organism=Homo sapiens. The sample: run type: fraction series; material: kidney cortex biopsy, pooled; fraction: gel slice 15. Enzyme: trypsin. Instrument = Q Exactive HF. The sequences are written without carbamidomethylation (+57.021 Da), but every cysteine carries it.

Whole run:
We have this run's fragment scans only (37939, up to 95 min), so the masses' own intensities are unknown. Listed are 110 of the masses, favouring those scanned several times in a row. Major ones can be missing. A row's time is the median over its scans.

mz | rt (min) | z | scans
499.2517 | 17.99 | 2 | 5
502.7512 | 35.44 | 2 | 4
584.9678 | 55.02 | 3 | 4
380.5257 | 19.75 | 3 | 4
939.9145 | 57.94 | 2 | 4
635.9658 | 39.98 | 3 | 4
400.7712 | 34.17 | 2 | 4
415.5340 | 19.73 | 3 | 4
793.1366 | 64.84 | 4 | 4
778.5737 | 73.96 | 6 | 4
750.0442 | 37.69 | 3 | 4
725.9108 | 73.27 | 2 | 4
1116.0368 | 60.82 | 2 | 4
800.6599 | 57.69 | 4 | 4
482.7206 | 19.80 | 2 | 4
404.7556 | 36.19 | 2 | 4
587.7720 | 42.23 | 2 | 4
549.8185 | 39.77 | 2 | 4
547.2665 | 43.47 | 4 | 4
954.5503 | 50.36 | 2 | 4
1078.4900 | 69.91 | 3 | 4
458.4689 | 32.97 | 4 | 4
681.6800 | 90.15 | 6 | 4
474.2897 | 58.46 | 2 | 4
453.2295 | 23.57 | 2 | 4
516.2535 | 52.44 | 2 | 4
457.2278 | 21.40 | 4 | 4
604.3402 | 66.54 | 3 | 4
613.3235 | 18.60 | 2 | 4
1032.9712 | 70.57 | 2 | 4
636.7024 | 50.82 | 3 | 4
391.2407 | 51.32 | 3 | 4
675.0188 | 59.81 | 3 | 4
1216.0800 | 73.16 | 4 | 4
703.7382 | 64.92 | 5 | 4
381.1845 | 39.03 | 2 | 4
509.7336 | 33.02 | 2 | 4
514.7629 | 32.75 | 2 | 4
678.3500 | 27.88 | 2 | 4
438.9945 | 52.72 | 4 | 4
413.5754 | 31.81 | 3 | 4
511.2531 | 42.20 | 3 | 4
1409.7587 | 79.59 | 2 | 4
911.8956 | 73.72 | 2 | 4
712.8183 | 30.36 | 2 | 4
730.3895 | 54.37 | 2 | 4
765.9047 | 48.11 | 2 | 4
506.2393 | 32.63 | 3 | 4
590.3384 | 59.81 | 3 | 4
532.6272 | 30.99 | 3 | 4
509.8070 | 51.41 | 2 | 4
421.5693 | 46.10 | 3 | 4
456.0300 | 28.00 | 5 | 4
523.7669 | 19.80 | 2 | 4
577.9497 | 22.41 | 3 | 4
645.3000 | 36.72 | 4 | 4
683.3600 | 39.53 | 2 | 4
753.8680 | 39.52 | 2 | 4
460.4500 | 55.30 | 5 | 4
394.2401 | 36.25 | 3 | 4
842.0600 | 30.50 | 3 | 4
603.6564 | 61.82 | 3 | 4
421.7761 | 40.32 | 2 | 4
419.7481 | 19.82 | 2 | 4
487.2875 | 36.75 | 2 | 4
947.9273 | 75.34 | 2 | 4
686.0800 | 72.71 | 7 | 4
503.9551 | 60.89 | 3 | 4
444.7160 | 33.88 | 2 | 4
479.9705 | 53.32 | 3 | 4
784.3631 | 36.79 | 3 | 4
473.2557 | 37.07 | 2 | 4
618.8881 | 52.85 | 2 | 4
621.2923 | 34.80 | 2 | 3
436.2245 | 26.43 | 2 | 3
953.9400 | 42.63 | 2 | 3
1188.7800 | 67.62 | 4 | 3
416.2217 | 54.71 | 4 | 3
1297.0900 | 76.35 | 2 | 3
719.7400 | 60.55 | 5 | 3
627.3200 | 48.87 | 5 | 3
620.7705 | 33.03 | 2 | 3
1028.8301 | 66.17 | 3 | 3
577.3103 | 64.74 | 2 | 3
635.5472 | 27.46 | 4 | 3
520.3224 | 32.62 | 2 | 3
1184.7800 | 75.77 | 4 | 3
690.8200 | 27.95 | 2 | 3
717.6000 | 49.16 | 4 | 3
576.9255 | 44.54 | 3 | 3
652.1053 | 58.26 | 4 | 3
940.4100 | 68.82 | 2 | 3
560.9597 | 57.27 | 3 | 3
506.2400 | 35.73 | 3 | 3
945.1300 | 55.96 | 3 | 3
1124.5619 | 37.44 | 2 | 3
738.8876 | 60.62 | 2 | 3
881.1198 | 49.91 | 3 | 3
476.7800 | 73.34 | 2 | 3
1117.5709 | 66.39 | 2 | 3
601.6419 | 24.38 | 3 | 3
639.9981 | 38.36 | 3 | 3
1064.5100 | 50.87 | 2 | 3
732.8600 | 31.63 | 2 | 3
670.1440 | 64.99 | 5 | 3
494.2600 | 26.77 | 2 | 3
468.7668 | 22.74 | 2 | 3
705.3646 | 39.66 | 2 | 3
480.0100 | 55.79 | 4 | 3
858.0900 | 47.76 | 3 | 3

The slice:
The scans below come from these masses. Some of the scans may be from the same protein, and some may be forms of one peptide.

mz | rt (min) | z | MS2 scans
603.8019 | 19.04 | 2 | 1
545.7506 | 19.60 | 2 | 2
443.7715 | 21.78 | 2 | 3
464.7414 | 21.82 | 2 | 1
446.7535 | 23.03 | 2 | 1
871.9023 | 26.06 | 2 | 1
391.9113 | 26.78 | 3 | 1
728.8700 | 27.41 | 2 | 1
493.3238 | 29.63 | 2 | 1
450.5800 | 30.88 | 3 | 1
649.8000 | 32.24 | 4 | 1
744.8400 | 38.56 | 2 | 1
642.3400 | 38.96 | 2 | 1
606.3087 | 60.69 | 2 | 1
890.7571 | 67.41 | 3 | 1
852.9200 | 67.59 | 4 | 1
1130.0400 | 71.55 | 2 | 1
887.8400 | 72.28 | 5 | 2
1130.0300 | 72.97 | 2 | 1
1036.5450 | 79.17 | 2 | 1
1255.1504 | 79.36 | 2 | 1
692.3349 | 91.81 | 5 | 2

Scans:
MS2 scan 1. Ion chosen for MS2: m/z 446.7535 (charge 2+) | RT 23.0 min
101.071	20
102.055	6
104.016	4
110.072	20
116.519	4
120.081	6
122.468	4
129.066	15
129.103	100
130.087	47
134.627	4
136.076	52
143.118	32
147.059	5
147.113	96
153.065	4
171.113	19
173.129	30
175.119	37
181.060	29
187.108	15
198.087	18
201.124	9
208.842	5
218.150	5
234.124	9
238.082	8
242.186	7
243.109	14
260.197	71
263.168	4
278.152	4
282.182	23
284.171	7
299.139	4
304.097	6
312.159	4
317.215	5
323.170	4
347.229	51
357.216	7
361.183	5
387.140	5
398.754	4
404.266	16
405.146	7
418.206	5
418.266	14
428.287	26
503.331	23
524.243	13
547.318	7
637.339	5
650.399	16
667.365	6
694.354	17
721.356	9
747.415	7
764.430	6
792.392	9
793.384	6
Matches:
  GANFVTRK (confident, 99%)
Protein: GDP-mannose 4,6 dehydratase (GMDS, O60547)
Assignments: 147.113 -> y1 +K, 404.266 -> y3 +TR, 503.331 -> y4 +V, 650.399 -> y5 +F, 129.066 -> b2 +GA, 243.109 -> b3 +N, 129.103 -> y1-18, 130.087 -> y1-17, 747.415 -> y6-17, 101.071 -> a2, 120.081 -> F immonium

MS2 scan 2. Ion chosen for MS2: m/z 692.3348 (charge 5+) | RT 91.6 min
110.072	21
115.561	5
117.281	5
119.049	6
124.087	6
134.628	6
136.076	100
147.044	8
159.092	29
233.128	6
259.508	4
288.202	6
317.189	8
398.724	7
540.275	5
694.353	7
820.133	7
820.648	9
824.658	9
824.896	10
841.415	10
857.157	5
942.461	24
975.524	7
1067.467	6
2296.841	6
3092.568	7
Matches:
  YPIEHGIITNWDDMEKIWHHTFYNELR (tentative, 60%)
Assignments: 288.202 -> y2 +LR, 694.353 -> y5 +YNE, 841.415 -> y6 +F, 942.461 -> y7 +T, 540.275 -> y8^2 +H, 233.128 -> a2, 110.072 -> H immonium, 136.076 -> Y immonium, 159.092 -> W immonium

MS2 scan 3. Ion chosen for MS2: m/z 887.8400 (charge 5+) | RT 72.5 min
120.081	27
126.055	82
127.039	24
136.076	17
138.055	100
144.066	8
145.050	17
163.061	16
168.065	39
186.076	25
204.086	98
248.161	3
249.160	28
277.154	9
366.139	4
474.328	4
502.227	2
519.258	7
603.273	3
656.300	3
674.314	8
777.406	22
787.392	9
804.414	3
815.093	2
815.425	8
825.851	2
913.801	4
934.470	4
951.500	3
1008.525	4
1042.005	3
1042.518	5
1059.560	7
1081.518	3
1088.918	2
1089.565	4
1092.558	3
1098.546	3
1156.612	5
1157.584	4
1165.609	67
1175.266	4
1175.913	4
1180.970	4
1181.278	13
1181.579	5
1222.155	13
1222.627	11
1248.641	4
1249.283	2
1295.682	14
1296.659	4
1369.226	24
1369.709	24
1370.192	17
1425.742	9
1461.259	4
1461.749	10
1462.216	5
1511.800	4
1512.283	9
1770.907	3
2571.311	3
Matches:
  YLGN[Glycan:HexNAc2Hex3]ATAIFFLPDEGKLQHLENELTHDIITK as its M+2 isotope (fairly confident, 90%)
Protein: Alpha-1-antitrypsin (SERPINA1, P01009)
Assignments: 248.161 -> y2 +TK, 474.328 -> y4 +II, 1425.742 -> y12, 1059.560 -> y18^2, 1165.609 -> y20^2 +PD, 777.406 -> y20^3, 1222.155 -> y21^2 +L, 815.093 -> y21^3, 1295.682 -> y22^2 +F, 1369.226 -> y23^2 +F, 1461.259 -> y25^2 +AI, 1511.800 -> y26^2 +T, 1088.918 -> y29^3 +GNA, 277.154 -> b2 +YL, 519.258 -> b5 +GNA, 804.414 -> b8 +TAI, 951.500 -> b9 +F, 1098.546 -> b10 +F, 1156.612 -> y20-18^2, 502.227 -> b5-17, 603.273 -> b6-17, 674.314 -> b7-17, 787.392 -> b8-17, 934.470 -> b9-17, 1081.518 -> b10-17, 249.160 -> a2, 138.055 -> oxonium HexNAc fragment, 144.066 -> oxonium HexNAc fragment, 168.065 -> oxonium HexNAc-2H2O, 186.076 -> oxonium HexNAc-H2O, 204.086 -> oxonium HexNAc, 366.139 -> oxonium HexHexNAc, 1180.970 -> Y0^3, 1248.641 -> Y1^3, 1770.907 -> Y0^2, 120.081 -> F immonium, 136.076 -> Y immonium, 815.425 -> y21^3 iso1, 1461.749 -> y25^2 iso1

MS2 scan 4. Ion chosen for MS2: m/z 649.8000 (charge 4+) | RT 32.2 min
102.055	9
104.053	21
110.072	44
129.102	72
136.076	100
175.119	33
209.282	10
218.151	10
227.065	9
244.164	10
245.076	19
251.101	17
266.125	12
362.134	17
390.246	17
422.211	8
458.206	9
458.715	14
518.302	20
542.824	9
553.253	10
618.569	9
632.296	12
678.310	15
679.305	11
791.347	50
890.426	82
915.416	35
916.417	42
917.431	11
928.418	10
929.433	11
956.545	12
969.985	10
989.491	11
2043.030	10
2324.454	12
Matches:
  HQGVMVGM[Oxidation]GQKDCYVGDEAQSKR (fairly confident, 85%)
  HQGVM[Oxidation]VGMGQKDCYVGDEAQSKR (doubtful, 5%)
The peaks do not settle the modification site.
Protein: Beta-actin-like protein 2 (ACTBL2, Q562R1)
Assignments for the first candidate: 175.119 -> y1 +R, 390.246 -> y3 +SK, 518.302 -> y4 +Q, 890.426 -> y8, 989.491 -> y9 +V, 266.125 -> b2 +HQ, 422.211 -> b4 +GV, 553.253 -> b5 +M, 227.065 -> internal DE-18, 245.076 -> internal DE, 102.055 -> E immonium, 104.053 -> M immonium, 110.072 -> H immonium, 136.076 -> Y immonium

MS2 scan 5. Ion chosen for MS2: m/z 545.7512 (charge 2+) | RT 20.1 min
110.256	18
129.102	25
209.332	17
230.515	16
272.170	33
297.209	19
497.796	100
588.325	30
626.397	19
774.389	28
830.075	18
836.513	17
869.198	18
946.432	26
Matches:
  GSGDGEMGKPR (fairly confident, 90%)
Protein: GDP-mannose 4,6 dehydratase (GMDS, O60547)
Assignments: 272.170 -> y2 +PR, 588.325 -> y5 +MGK, 774.389 -> y7 +GE, 946.432 -> y9 +GD

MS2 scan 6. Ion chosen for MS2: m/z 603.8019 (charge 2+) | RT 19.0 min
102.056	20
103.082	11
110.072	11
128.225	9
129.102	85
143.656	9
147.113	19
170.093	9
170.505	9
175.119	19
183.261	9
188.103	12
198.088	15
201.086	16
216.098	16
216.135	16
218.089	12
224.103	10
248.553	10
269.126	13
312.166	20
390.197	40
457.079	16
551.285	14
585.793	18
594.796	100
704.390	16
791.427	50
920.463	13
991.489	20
Matches:
  QSAESVSKGGEK (confident, 99%)
Protein: Mitochondrial import inner membrane translocase subunit TIM44 (TIMM44, O43615)
Assignments: 147.113 -> y1 +K, 390.197 -> y4 +GGE, 704.390 -> y7 +VSK, 791.427 -> y8 +S, 920.463 -> y9 +E, 991.489 -> y10 +A, 216.098 -> b2 +QS, 129.102 -> y1-18, 198.088 -> b2-18, 269.126 -> b3-18, 188.103 -> a2, 594.796 -> prec-18^2, 201.086 -> internal AE, 216.135 -> internal SK, 102.056 -> E immonium

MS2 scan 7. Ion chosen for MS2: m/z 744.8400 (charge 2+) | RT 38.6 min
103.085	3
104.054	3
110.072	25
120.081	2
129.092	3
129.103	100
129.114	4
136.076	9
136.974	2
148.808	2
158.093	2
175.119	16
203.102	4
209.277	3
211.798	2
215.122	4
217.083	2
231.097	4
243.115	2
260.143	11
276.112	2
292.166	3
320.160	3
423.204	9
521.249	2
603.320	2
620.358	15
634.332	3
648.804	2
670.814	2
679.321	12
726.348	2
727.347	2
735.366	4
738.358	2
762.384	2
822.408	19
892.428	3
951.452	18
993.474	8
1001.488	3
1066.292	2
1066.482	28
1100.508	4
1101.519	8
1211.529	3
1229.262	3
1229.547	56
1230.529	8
Matches:
  MKYDESDNAFIR (confident, 99%)
Protein: Mitochondrial import inner membrane translocase subunit TIM44 (TIMM44, O43615)
Assignments: 175.119 -> y1 +R, 620.358 -> y5, 822.408 -> y7 +SD, 951.452 -> y8 +E, 1066.482 -> y9 +D, 1229.547 -> y10 +Y, 679.321 -> y11^2 +K, 260.143 -> b2 +MK, 423.204 -> b3 +Y, 158.093 -> y1-17, 603.320 -> y5-17, 1211.529 -> y10-18, 670.814 -> y11-17^2, 243.115 -> b2-17, 217.083 -> internal ES, 292.166 -> internal KY, 104.054 -> M immonium, 120.081 -> F immonium, 129.114 -> R immonium, 136.076 -> Y immonium

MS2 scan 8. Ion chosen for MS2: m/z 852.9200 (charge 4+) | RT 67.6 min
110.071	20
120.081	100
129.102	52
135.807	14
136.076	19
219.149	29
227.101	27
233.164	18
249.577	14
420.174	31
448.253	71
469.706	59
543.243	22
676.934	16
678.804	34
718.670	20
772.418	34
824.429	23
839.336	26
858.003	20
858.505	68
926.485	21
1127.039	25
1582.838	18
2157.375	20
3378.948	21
Matches:
  DTSNHFHVFVGDLSPEITTEDIKSAFAPFGK as its M+2 isotope (tentative, 60%)
Protein: Nucleolysin TIAR (TIAL1, Q01085), if the peptide is right
Assignments: 448.253 -> y4, 824.429 -> y8, 839.336 -> b7, 420.174 -> b7^2, 469.706 -> b8^2 +V, 543.243 -> b9^2 +F, 678.804 -> b12^2 +VGD, 129.102 -> y1-18, 227.101 -> internal PE, 110.071 -> H immonium, 120.081 -> F immonium

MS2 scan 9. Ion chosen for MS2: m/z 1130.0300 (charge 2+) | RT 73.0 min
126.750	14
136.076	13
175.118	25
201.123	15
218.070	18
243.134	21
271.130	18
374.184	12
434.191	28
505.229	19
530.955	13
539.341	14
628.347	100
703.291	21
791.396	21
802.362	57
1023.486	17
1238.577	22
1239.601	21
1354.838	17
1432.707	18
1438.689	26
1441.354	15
Matches:
  [Acetyl]-DLYANTVLSGGSTM[Oxidation]YPGIADR (tentative, 40%)
Protein: Beta-actin-like protein 2 (ACTBL2, Q562R1), if the peptide is right
Assignments: 175.118 -> y1 +R, 628.347 -> y6, 791.396 -> y7 +Y, 271.130 -> b2 +[Acetyl]-DL, 434.191 -> b3 +Y, 505.229 -> b4 +A, 703.291 -> b6-17, 802.362 -> b7-17, 243.134 -> a2, 201.123 -> internal TV, 136.076 -> Y immonium

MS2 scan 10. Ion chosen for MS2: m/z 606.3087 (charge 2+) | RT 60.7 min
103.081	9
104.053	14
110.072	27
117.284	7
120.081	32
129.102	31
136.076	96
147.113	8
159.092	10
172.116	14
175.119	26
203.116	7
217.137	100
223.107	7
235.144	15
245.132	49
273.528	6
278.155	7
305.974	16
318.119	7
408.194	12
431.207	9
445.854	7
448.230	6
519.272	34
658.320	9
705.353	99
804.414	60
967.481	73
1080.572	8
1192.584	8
Matches:
  MLYVWALCR (confident, 99%)
Protein: Mitochondrial import inner membrane translocase subunit TIM44 (TIMM44, O43615)
Assignments: 175.119 -> y1 +R, 448.230 -> y3 +LC, 519.272 -> y4 +A, 705.353 -> y5 +W, 804.414 -> y6 +V, 967.481 -> y7 +Y, 1080.572 -> y8 +L, 245.132 -> b2 +ML, 408.194 -> b3 +Y, 318.119 -> y2-17, 431.207 -> y3-17, 217.137 -> a2, 104.053 -> M immonium, 136.076 -> Y immonium, 159.092 -> W immonium

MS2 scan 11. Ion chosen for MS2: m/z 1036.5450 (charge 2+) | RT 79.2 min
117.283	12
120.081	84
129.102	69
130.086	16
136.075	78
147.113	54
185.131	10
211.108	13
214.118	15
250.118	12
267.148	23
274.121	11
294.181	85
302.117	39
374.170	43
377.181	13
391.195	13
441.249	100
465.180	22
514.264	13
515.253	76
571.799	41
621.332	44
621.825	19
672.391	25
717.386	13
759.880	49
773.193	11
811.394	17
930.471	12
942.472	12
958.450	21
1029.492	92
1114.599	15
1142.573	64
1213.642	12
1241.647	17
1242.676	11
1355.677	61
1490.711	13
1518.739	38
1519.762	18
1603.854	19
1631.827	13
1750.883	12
Matches:
  ELDRD[Dehydrated]TVFALVNYIFFK (tentative, 40%)
  ELDRDT[Dehydrated]VFALVNYIFFK (doubtful, 25%)
  ELD[Dehydrated]RDTVFALVNYIFFK (doubtful, 20%)
The peaks do not settle the modification site.
Protein: Alpha-1-antitrypsin (SERPINA1, P01009)
Assignments for the first candidate: 147.113 -> y1 +K, 294.181 -> y2 +F, 441.249 -> y3 +F, 717.386 -> y5 +YI, 514.264 -> b4, 811.394 -> b7 +D[Dehydrated]TV, 958.450 -> b8 +F, 1029.492 -> b9 +A, 515.253 -> b9^2, 1142.573 -> b10 +L, 571.799 -> b10^2, 1241.647 -> b11 +V, 621.332 -> b11^2, 1355.677 -> b12 +N, 1518.739 -> b13 +Y, 759.880 -> b13^2, 1631.827 -> b14 +I, 129.102 -> y1-18, 130.086 -> y1-17, 930.471 -> a8, 214.118 -> internal VN, 377.181 -> internal VNY, 391.195 -> internal NYI, 120.081 -> F immonium, 136.075 -> Y immonium

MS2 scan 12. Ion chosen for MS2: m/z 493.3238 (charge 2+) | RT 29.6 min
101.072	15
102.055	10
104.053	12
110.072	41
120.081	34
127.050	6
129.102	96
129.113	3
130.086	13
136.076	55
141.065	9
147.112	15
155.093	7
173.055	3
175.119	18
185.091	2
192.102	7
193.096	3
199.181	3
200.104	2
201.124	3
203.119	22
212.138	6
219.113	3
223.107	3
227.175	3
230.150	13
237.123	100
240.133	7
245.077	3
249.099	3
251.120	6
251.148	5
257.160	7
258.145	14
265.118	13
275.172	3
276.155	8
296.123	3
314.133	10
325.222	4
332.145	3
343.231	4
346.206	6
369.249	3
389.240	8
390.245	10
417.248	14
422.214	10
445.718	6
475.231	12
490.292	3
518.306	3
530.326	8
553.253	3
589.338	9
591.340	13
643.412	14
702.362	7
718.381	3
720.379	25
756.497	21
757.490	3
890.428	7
Matches:
  TKLLIAAQK (confident, 99%)
Protein: Erlin-2 (ERLIN2, O94905) (or a close relative)
Assignments: 147.112 -> y1 +K, 275.172 -> y2 +Q, 346.206 -> y3 +A, 417.248 -> y4 +A, 530.326 -> y5 +I, 643.412 -> y6 +L, 756.497 -> y7 +L, 230.150 -> b2 +TK, 343.231 -> b3 +L, 129.102 -> y1-18, 130.086 -> y1-17, 258.145 -> y2-17, 257.160 -> y5-17^2, 212.138 -> b2-18, 325.222 -> b3-18, 101.072 -> Q immonium

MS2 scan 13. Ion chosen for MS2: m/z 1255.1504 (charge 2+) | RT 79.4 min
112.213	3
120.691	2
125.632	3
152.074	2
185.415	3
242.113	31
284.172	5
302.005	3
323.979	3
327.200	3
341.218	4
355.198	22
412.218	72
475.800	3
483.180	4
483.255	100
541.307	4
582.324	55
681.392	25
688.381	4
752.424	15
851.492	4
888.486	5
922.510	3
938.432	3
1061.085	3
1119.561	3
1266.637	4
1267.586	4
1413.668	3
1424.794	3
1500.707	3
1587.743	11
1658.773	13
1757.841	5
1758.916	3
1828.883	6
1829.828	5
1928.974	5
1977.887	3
Matches:
  [Acetyl]-AQLGAVVAVASSFFCASLFSAVHK (confident, 99%)
Protein: Erlin-2 (ERLIN2, O94905)
Assignments: 284.172 -> y2 +HK, 541.307 -> y5 +SAV, 688.381 -> y6 +F, 888.486 -> y8 +SL, 1119.561 -> y10 +CA, 1266.637 -> y11 +F, 1500.707 -> y13 +SF, 1587.743 -> y14 +S, 1658.773 -> y15 +A, 1757.841 -> y16 +V, 1828.883 -> y17 +A, 242.113 -> b2 +[Acetyl]-AQ, 355.198 -> b3 +L, 412.218 -> b4 +G, 483.255 -> b5 +A, 582.324 -> b6 +V, 681.392 -> b7 +V, 752.424 -> b8 +A, 851.492 -> b9 +V, 327.200 -> a3, 341.218 -> internal LGAV

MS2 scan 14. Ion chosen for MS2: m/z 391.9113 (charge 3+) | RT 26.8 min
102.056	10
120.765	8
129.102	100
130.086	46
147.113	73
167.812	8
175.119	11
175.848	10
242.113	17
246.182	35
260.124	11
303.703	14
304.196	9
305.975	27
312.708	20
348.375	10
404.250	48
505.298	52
Matches:
  KKLGELTGTVK (confident, 99%)
Protein: Mitochondrial import inner membrane translocase subunit TIM44 (TIMM44, O43615)
Assignments: 147.113 -> y1 +K, 246.182 -> y2 +V, 404.250 -> y4 +GT, 505.298 -> y5 +T, 129.102 -> b2^2 +KK, 130.086 -> y1-17, 242.113 -> internal TGT-18, 260.124 -> internal TGT, 102.056 -> E immonium

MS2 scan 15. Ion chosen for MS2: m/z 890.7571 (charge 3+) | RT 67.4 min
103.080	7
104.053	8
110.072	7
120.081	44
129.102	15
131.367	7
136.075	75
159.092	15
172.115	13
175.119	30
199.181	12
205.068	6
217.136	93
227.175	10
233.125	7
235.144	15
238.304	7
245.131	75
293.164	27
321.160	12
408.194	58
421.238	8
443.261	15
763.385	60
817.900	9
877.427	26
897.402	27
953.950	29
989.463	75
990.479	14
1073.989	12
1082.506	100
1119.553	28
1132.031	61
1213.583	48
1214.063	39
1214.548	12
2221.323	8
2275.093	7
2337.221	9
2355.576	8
Compared with scan 10, this peptide measures about 1458.65 Da heavier. Shared peaks include that scan's b2, b3 and y1.
Matches:
  MLYVWALCRDQDELNPYAAWR (confident, 99%)
Protein: Mitochondrial import inner membrane translocase subunit TIM44 (TIMM44, O43615)
Assignments: 175.119 -> y1 +R, 763.385 -> y6, 877.427 -> y7 +N, 1119.553 -> y9 +EL, 897.402 -> y14^2, 953.950 -> y15^2 +L, 989.463 -> y16^2 +A, 1082.506 -> y17^2 +W, 1132.031 -> y18^2 +V, 245.131 -> b2 +ML, 408.194 -> b3 +Y, 1073.989 -> y17-17^2, 217.136 -> a2, 104.053 -> M immonium, 136.075 -> Y immonium, 159.092 -> W immonium

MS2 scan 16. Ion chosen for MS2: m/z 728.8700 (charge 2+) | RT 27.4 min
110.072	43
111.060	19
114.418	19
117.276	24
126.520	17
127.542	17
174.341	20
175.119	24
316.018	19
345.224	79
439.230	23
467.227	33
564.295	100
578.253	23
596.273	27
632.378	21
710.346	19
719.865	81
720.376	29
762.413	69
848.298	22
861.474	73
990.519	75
Matches:
  ESLHEVSKSDLGR (confident, 99%)
Protein: Mitochondrial import inner membrane translocase subunit TIM44 (TIMM44, O43615)
Assignments: 175.119 -> y1 +R, 345.224 -> y3 +LG, 762.413 -> y7, 861.474 -> y8 +V, 990.519 -> y9 +E, 564.295 -> y10^2 +H, 467.227 -> b4, 596.273 -> b5 +E, 578.253 -> b5-18, 439.230 -> a4, 719.865 -> prec-18^2, 110.072 -> H immonium

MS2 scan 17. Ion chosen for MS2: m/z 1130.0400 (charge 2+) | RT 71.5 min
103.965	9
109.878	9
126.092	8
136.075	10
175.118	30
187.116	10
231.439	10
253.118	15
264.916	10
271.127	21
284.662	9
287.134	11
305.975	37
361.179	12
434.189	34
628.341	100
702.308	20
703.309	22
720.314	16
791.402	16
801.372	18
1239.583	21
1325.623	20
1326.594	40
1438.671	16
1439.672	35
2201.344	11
Matches:
  [Acetyl]-DLYANTVLSGGSTM[Oxidation]YPGIADR (tentative, 40%)
Protein: Beta-actin-like protein 2 (ACTBL2, Q562R1), if the peptide is right
Assignments: 175.118 -> y1 +R, 361.179 -> y3 +AD, 628.341 -> y6 +PGI, 791.402 -> y7 +Y, 271.127 -> b2 +[Acetyl]-DL, 434.189 -> b3 +Y, 720.314 -> b6 +ANT, 253.118 -> b2-18, 702.308 -> b6-18, 801.372 -> b7-18, 287.134 -> internal ANT, 136.075 -> Y immonium

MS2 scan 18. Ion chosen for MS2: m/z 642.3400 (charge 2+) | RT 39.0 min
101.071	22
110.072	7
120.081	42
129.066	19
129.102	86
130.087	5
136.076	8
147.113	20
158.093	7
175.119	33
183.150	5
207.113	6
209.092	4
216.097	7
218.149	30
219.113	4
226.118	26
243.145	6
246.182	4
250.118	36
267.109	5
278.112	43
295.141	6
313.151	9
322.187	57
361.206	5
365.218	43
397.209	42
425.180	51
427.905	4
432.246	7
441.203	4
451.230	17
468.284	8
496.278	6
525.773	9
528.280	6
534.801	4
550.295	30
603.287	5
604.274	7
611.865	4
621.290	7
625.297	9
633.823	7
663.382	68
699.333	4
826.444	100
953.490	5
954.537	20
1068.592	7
Matches:
  GASNKYLVEFR (confident, 99%)
Protein: Proteasomal ubiquitin receptor ADRM1 (ADRM1, Q16186)
Assignments: 175.119 -> y1 +R, 322.187 -> y2 +F, 451.230 -> y3 +E, 550.295 -> y4 +V, 663.382 -> y5 +L, 826.444 -> y6 +Y, 954.537 -> y7 +K, 1068.592 -> y8 +N, 534.801 -> y8^2, 129.066 -> b2 +GA, 216.097 -> b3 +S, 621.290 -> b6 +NKY, 158.093 -> y1-17, 441.203 -> b5-17, 603.287 -> b6-18, 604.274 -> b6-17, 101.071 -> a2, 633.823 -> prec-17^2, 243.145 -> internal NK, 120.081 -> F immonium, 136.076 -> Y immonium

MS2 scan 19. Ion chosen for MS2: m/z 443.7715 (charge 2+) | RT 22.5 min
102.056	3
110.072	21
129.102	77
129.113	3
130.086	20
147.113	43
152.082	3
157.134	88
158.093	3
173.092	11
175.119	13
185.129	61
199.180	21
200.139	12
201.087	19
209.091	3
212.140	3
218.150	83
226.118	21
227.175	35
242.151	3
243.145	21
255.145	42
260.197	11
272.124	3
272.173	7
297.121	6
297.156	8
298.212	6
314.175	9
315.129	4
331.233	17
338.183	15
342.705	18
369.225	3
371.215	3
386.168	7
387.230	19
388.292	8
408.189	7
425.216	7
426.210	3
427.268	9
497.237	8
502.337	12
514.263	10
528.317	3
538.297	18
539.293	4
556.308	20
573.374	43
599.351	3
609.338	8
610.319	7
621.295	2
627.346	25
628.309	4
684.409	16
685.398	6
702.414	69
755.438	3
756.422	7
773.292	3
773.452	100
Matches:
  IAEANKLK (confident, 99%)
Protein: Erlin-2 (ERLIN2, O94905)
Assignments: 147.113 -> y1 +K, 260.197 -> y2 +L, 388.292 -> y3 +K, 502.337 -> y4 +N, 573.374 -> y5 +A, 702.414 -> y6 +E, 773.452 -> y7 +A, 387.230 -> y7^2, 185.129 -> b2 +IA, 314.175 -> b3 +E, 627.346 -> b6 +ANK, 129.102 -> y1-18, 130.086 -> y1-17, 684.409 -> y6-18, 342.705 -> y6-18^2, 755.438 -> y7-18, 756.422 -> y7-17, 609.338 -> b6-18, 610.319 -> b6-17, 157.134 -> a2, 599.351 -> a6, 173.092 -> internal AE-28, 201.087 -> internal AE, 243.145 -> internal NK, 272.124 -> internal AEA, 297.121 -> internal EAN-18, 315.129 -> internal EAN, 386.168 -> internal AEAN, 427.268 -> internal ANKL, 102.056 -> E immonium

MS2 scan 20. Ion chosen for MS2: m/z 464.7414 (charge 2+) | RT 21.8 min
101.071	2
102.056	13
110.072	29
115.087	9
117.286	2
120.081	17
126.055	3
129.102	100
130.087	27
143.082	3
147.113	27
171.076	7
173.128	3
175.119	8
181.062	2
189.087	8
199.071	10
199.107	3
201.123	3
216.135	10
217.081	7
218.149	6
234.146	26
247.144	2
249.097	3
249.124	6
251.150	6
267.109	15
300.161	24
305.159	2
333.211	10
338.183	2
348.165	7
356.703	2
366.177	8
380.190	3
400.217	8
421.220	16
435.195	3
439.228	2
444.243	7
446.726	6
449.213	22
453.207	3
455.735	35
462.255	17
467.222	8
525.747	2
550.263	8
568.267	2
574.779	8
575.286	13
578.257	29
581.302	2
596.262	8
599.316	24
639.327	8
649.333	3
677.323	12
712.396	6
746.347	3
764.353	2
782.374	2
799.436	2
Against scan 16, the neutral mass is about 528.26 Da lighter. Recurring here: that scan's b4 and b5. Shifted by that mass, divided by the ion's charge: that scan's y8 to 333.211 (y3 here), y9 to 462.255 (y4 here), y10^2 to 300.161 (y5^2 here).
Matches:
  ESLHEVSK (confident, 99%)
Protein: Mitochondrial import inner membrane translocase subunit TIM44 (TIMM44, O43615)
Assignments: 147.113 -> y1 +K, 234.146 -> y2 +S, 333.211 -> y3 +V, 462.255 -> y4 +E, 599.316 -> y5 +H, 300.161 -> y5^2, 712.396 -> y6 +L, 356.703 -> y6^2, 799.436 -> y7 +S, 400.217 -> y7^2, 217.081 -> b2 +ES, 467.222 -> b4 +LH, 596.262 -> b5 +E, 348.165 -> b6^2 +V, 782.374 -> b7 +S, 129.102 -> y1-18, 130.087 -> y1-17, 216.135 -> y2-18, 444.243 -> y4-18, 581.302 -> y5-18, 199.071 -> b2-18, 449.213 -> b4-18, 578.257 -> b5-18, 677.323 -> b6-18, 764.353 -> b7-18, 102.056 -> a1, 189.087 -> a2, 439.228 -> a4, 455.735 -> prec-18^2, 173.128 -> internal SL-28, 201.123 -> internal SL, 249.097 -> internal HE-18, 251.150 -> internal LH, 267.109 -> internal HE, 338.183 -> internal SLH, 366.177 -> internal HEV, 380.190 -> internal LHE, 453.207 -> internal HEVS, 110.072 -> H immonium

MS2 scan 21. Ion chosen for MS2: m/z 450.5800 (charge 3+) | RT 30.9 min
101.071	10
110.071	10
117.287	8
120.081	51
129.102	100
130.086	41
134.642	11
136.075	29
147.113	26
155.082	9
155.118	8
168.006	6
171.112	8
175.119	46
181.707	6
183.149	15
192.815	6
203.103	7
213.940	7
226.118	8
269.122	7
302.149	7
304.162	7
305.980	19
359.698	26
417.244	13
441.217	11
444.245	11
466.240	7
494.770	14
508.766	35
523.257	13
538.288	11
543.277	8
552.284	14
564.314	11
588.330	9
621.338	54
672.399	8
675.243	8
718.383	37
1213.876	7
Matches:
  VKTSSQPGFLER as its M+1 isotope (confident, 98%)
Protein: Transmembrane protein 43 (TMEM43, Q9BTV4)
Assignments: 175.119 -> y1 +R, 304.162 -> y2 +E, 417.244 -> y3 +L, 564.314 -> y4 +F, 621.338 -> y5 +G, 718.383 -> y6 +P, 359.698 -> y6^2, 552.284 -> y10-18^2, 444.245 -> prec-18^3, 302.149 -> internal PGF, 101.071 -> Q immonium, 120.081 -> F immonium

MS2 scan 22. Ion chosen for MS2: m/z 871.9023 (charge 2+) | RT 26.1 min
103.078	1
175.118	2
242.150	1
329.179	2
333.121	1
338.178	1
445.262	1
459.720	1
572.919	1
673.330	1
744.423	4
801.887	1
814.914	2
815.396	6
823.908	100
Matches: no reliable match

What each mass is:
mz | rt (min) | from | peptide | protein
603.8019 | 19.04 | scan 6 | QSAESVSKGGEK | TIMM44
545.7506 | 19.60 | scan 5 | GSGDGEMGKPR | GMDS
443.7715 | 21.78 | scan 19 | IAEANKLK | ERLIN2
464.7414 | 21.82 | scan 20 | ESLHEVSK | TIMM44
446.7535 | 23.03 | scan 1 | GANFVTRK | GMDS
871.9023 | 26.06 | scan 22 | unassigned | -
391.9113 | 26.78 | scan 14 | KKLGELTGTVK | TIMM44
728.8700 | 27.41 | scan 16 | ESLHEVSKSDLGR | TIMM44
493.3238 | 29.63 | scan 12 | TKLLIAAQK | ERLIN2 (or a close relative)
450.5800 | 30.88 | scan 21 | VKTSSQPGFLER as its M+1 isotope | TMEM43
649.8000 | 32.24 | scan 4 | HQGVMVGM[Oxidation]GQKDCYVGDEAQSKR (site uncertain) | ACTBL2
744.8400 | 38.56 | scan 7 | MKYDESDNAFIR | TIMM44
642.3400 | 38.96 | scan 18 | GASNKYLVEFR | ADRM1
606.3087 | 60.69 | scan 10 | MLYVWALCR | TIMM44
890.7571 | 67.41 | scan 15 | MLYVWALCRDQDELNPYAAWR | TIMM44
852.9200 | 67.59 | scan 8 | DTSNHFHVFVGDLSPEITTEDIKSAFAPFGK as its M+2 isotope (uncertain) | TIAL1, if the peptide is right
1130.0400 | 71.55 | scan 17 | [Acetyl]-DLYANTVLSGGSTM[Oxidation]YPGIADR (only a guess) | ACTBL2, if the peptide is right
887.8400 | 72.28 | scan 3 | YLGN[Glycan:HexNAc2Hex3]ATAIFFLPDEGKLQHLENELTHDIITK as its M+2 isotope | SERPINA1
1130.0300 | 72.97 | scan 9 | [Acetyl]-DLYANTVLSGGSTM[Oxidation]YPGIADR (only a guess) | ACTBL2, if the peptide is right
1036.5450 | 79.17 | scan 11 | ELDRD[Dehydrated]TVFALVNYIFFK (site uncertain) | SERPINA1
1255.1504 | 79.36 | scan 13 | [Acetyl]-AQLGAVVAVASSFFCASLFSAVHK | ERLIN2
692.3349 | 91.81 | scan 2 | YPIEHGIITNWDDMEKIWHHTFYNELR (uncertain) | -

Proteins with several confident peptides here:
- Scans 1 and 5: 2 peptides of GDP-mannose 4,6 dehydratase (GMDS, O60547). These scans cover residues 13-23 and 215-222 of its 372 residues.
- Scans 3 and 11: 2 peptides of Alpha-1-antitrypsin (SERPINA1, P01009). These scans cover residues 199-215 and 268-298 of its 418 residues.
- Scans 6, 7, 10, 14, 15, 16 and 20: 7 peptides of Mitochondrial import inner membrane translocase subunit TIM44 (TIMM44, O43615). These scans cover residues 120-143, 158-169, 263-274 and 419-439 of its 452 residues.
- Scans 12, 13 and 19: 3 peptides of Erlin-2 (ERLIN2, O94905). These scans cover residues 2-25, 191-199 and 268-275 of its 339 residues. 1 of the peptides could also come from a close relative.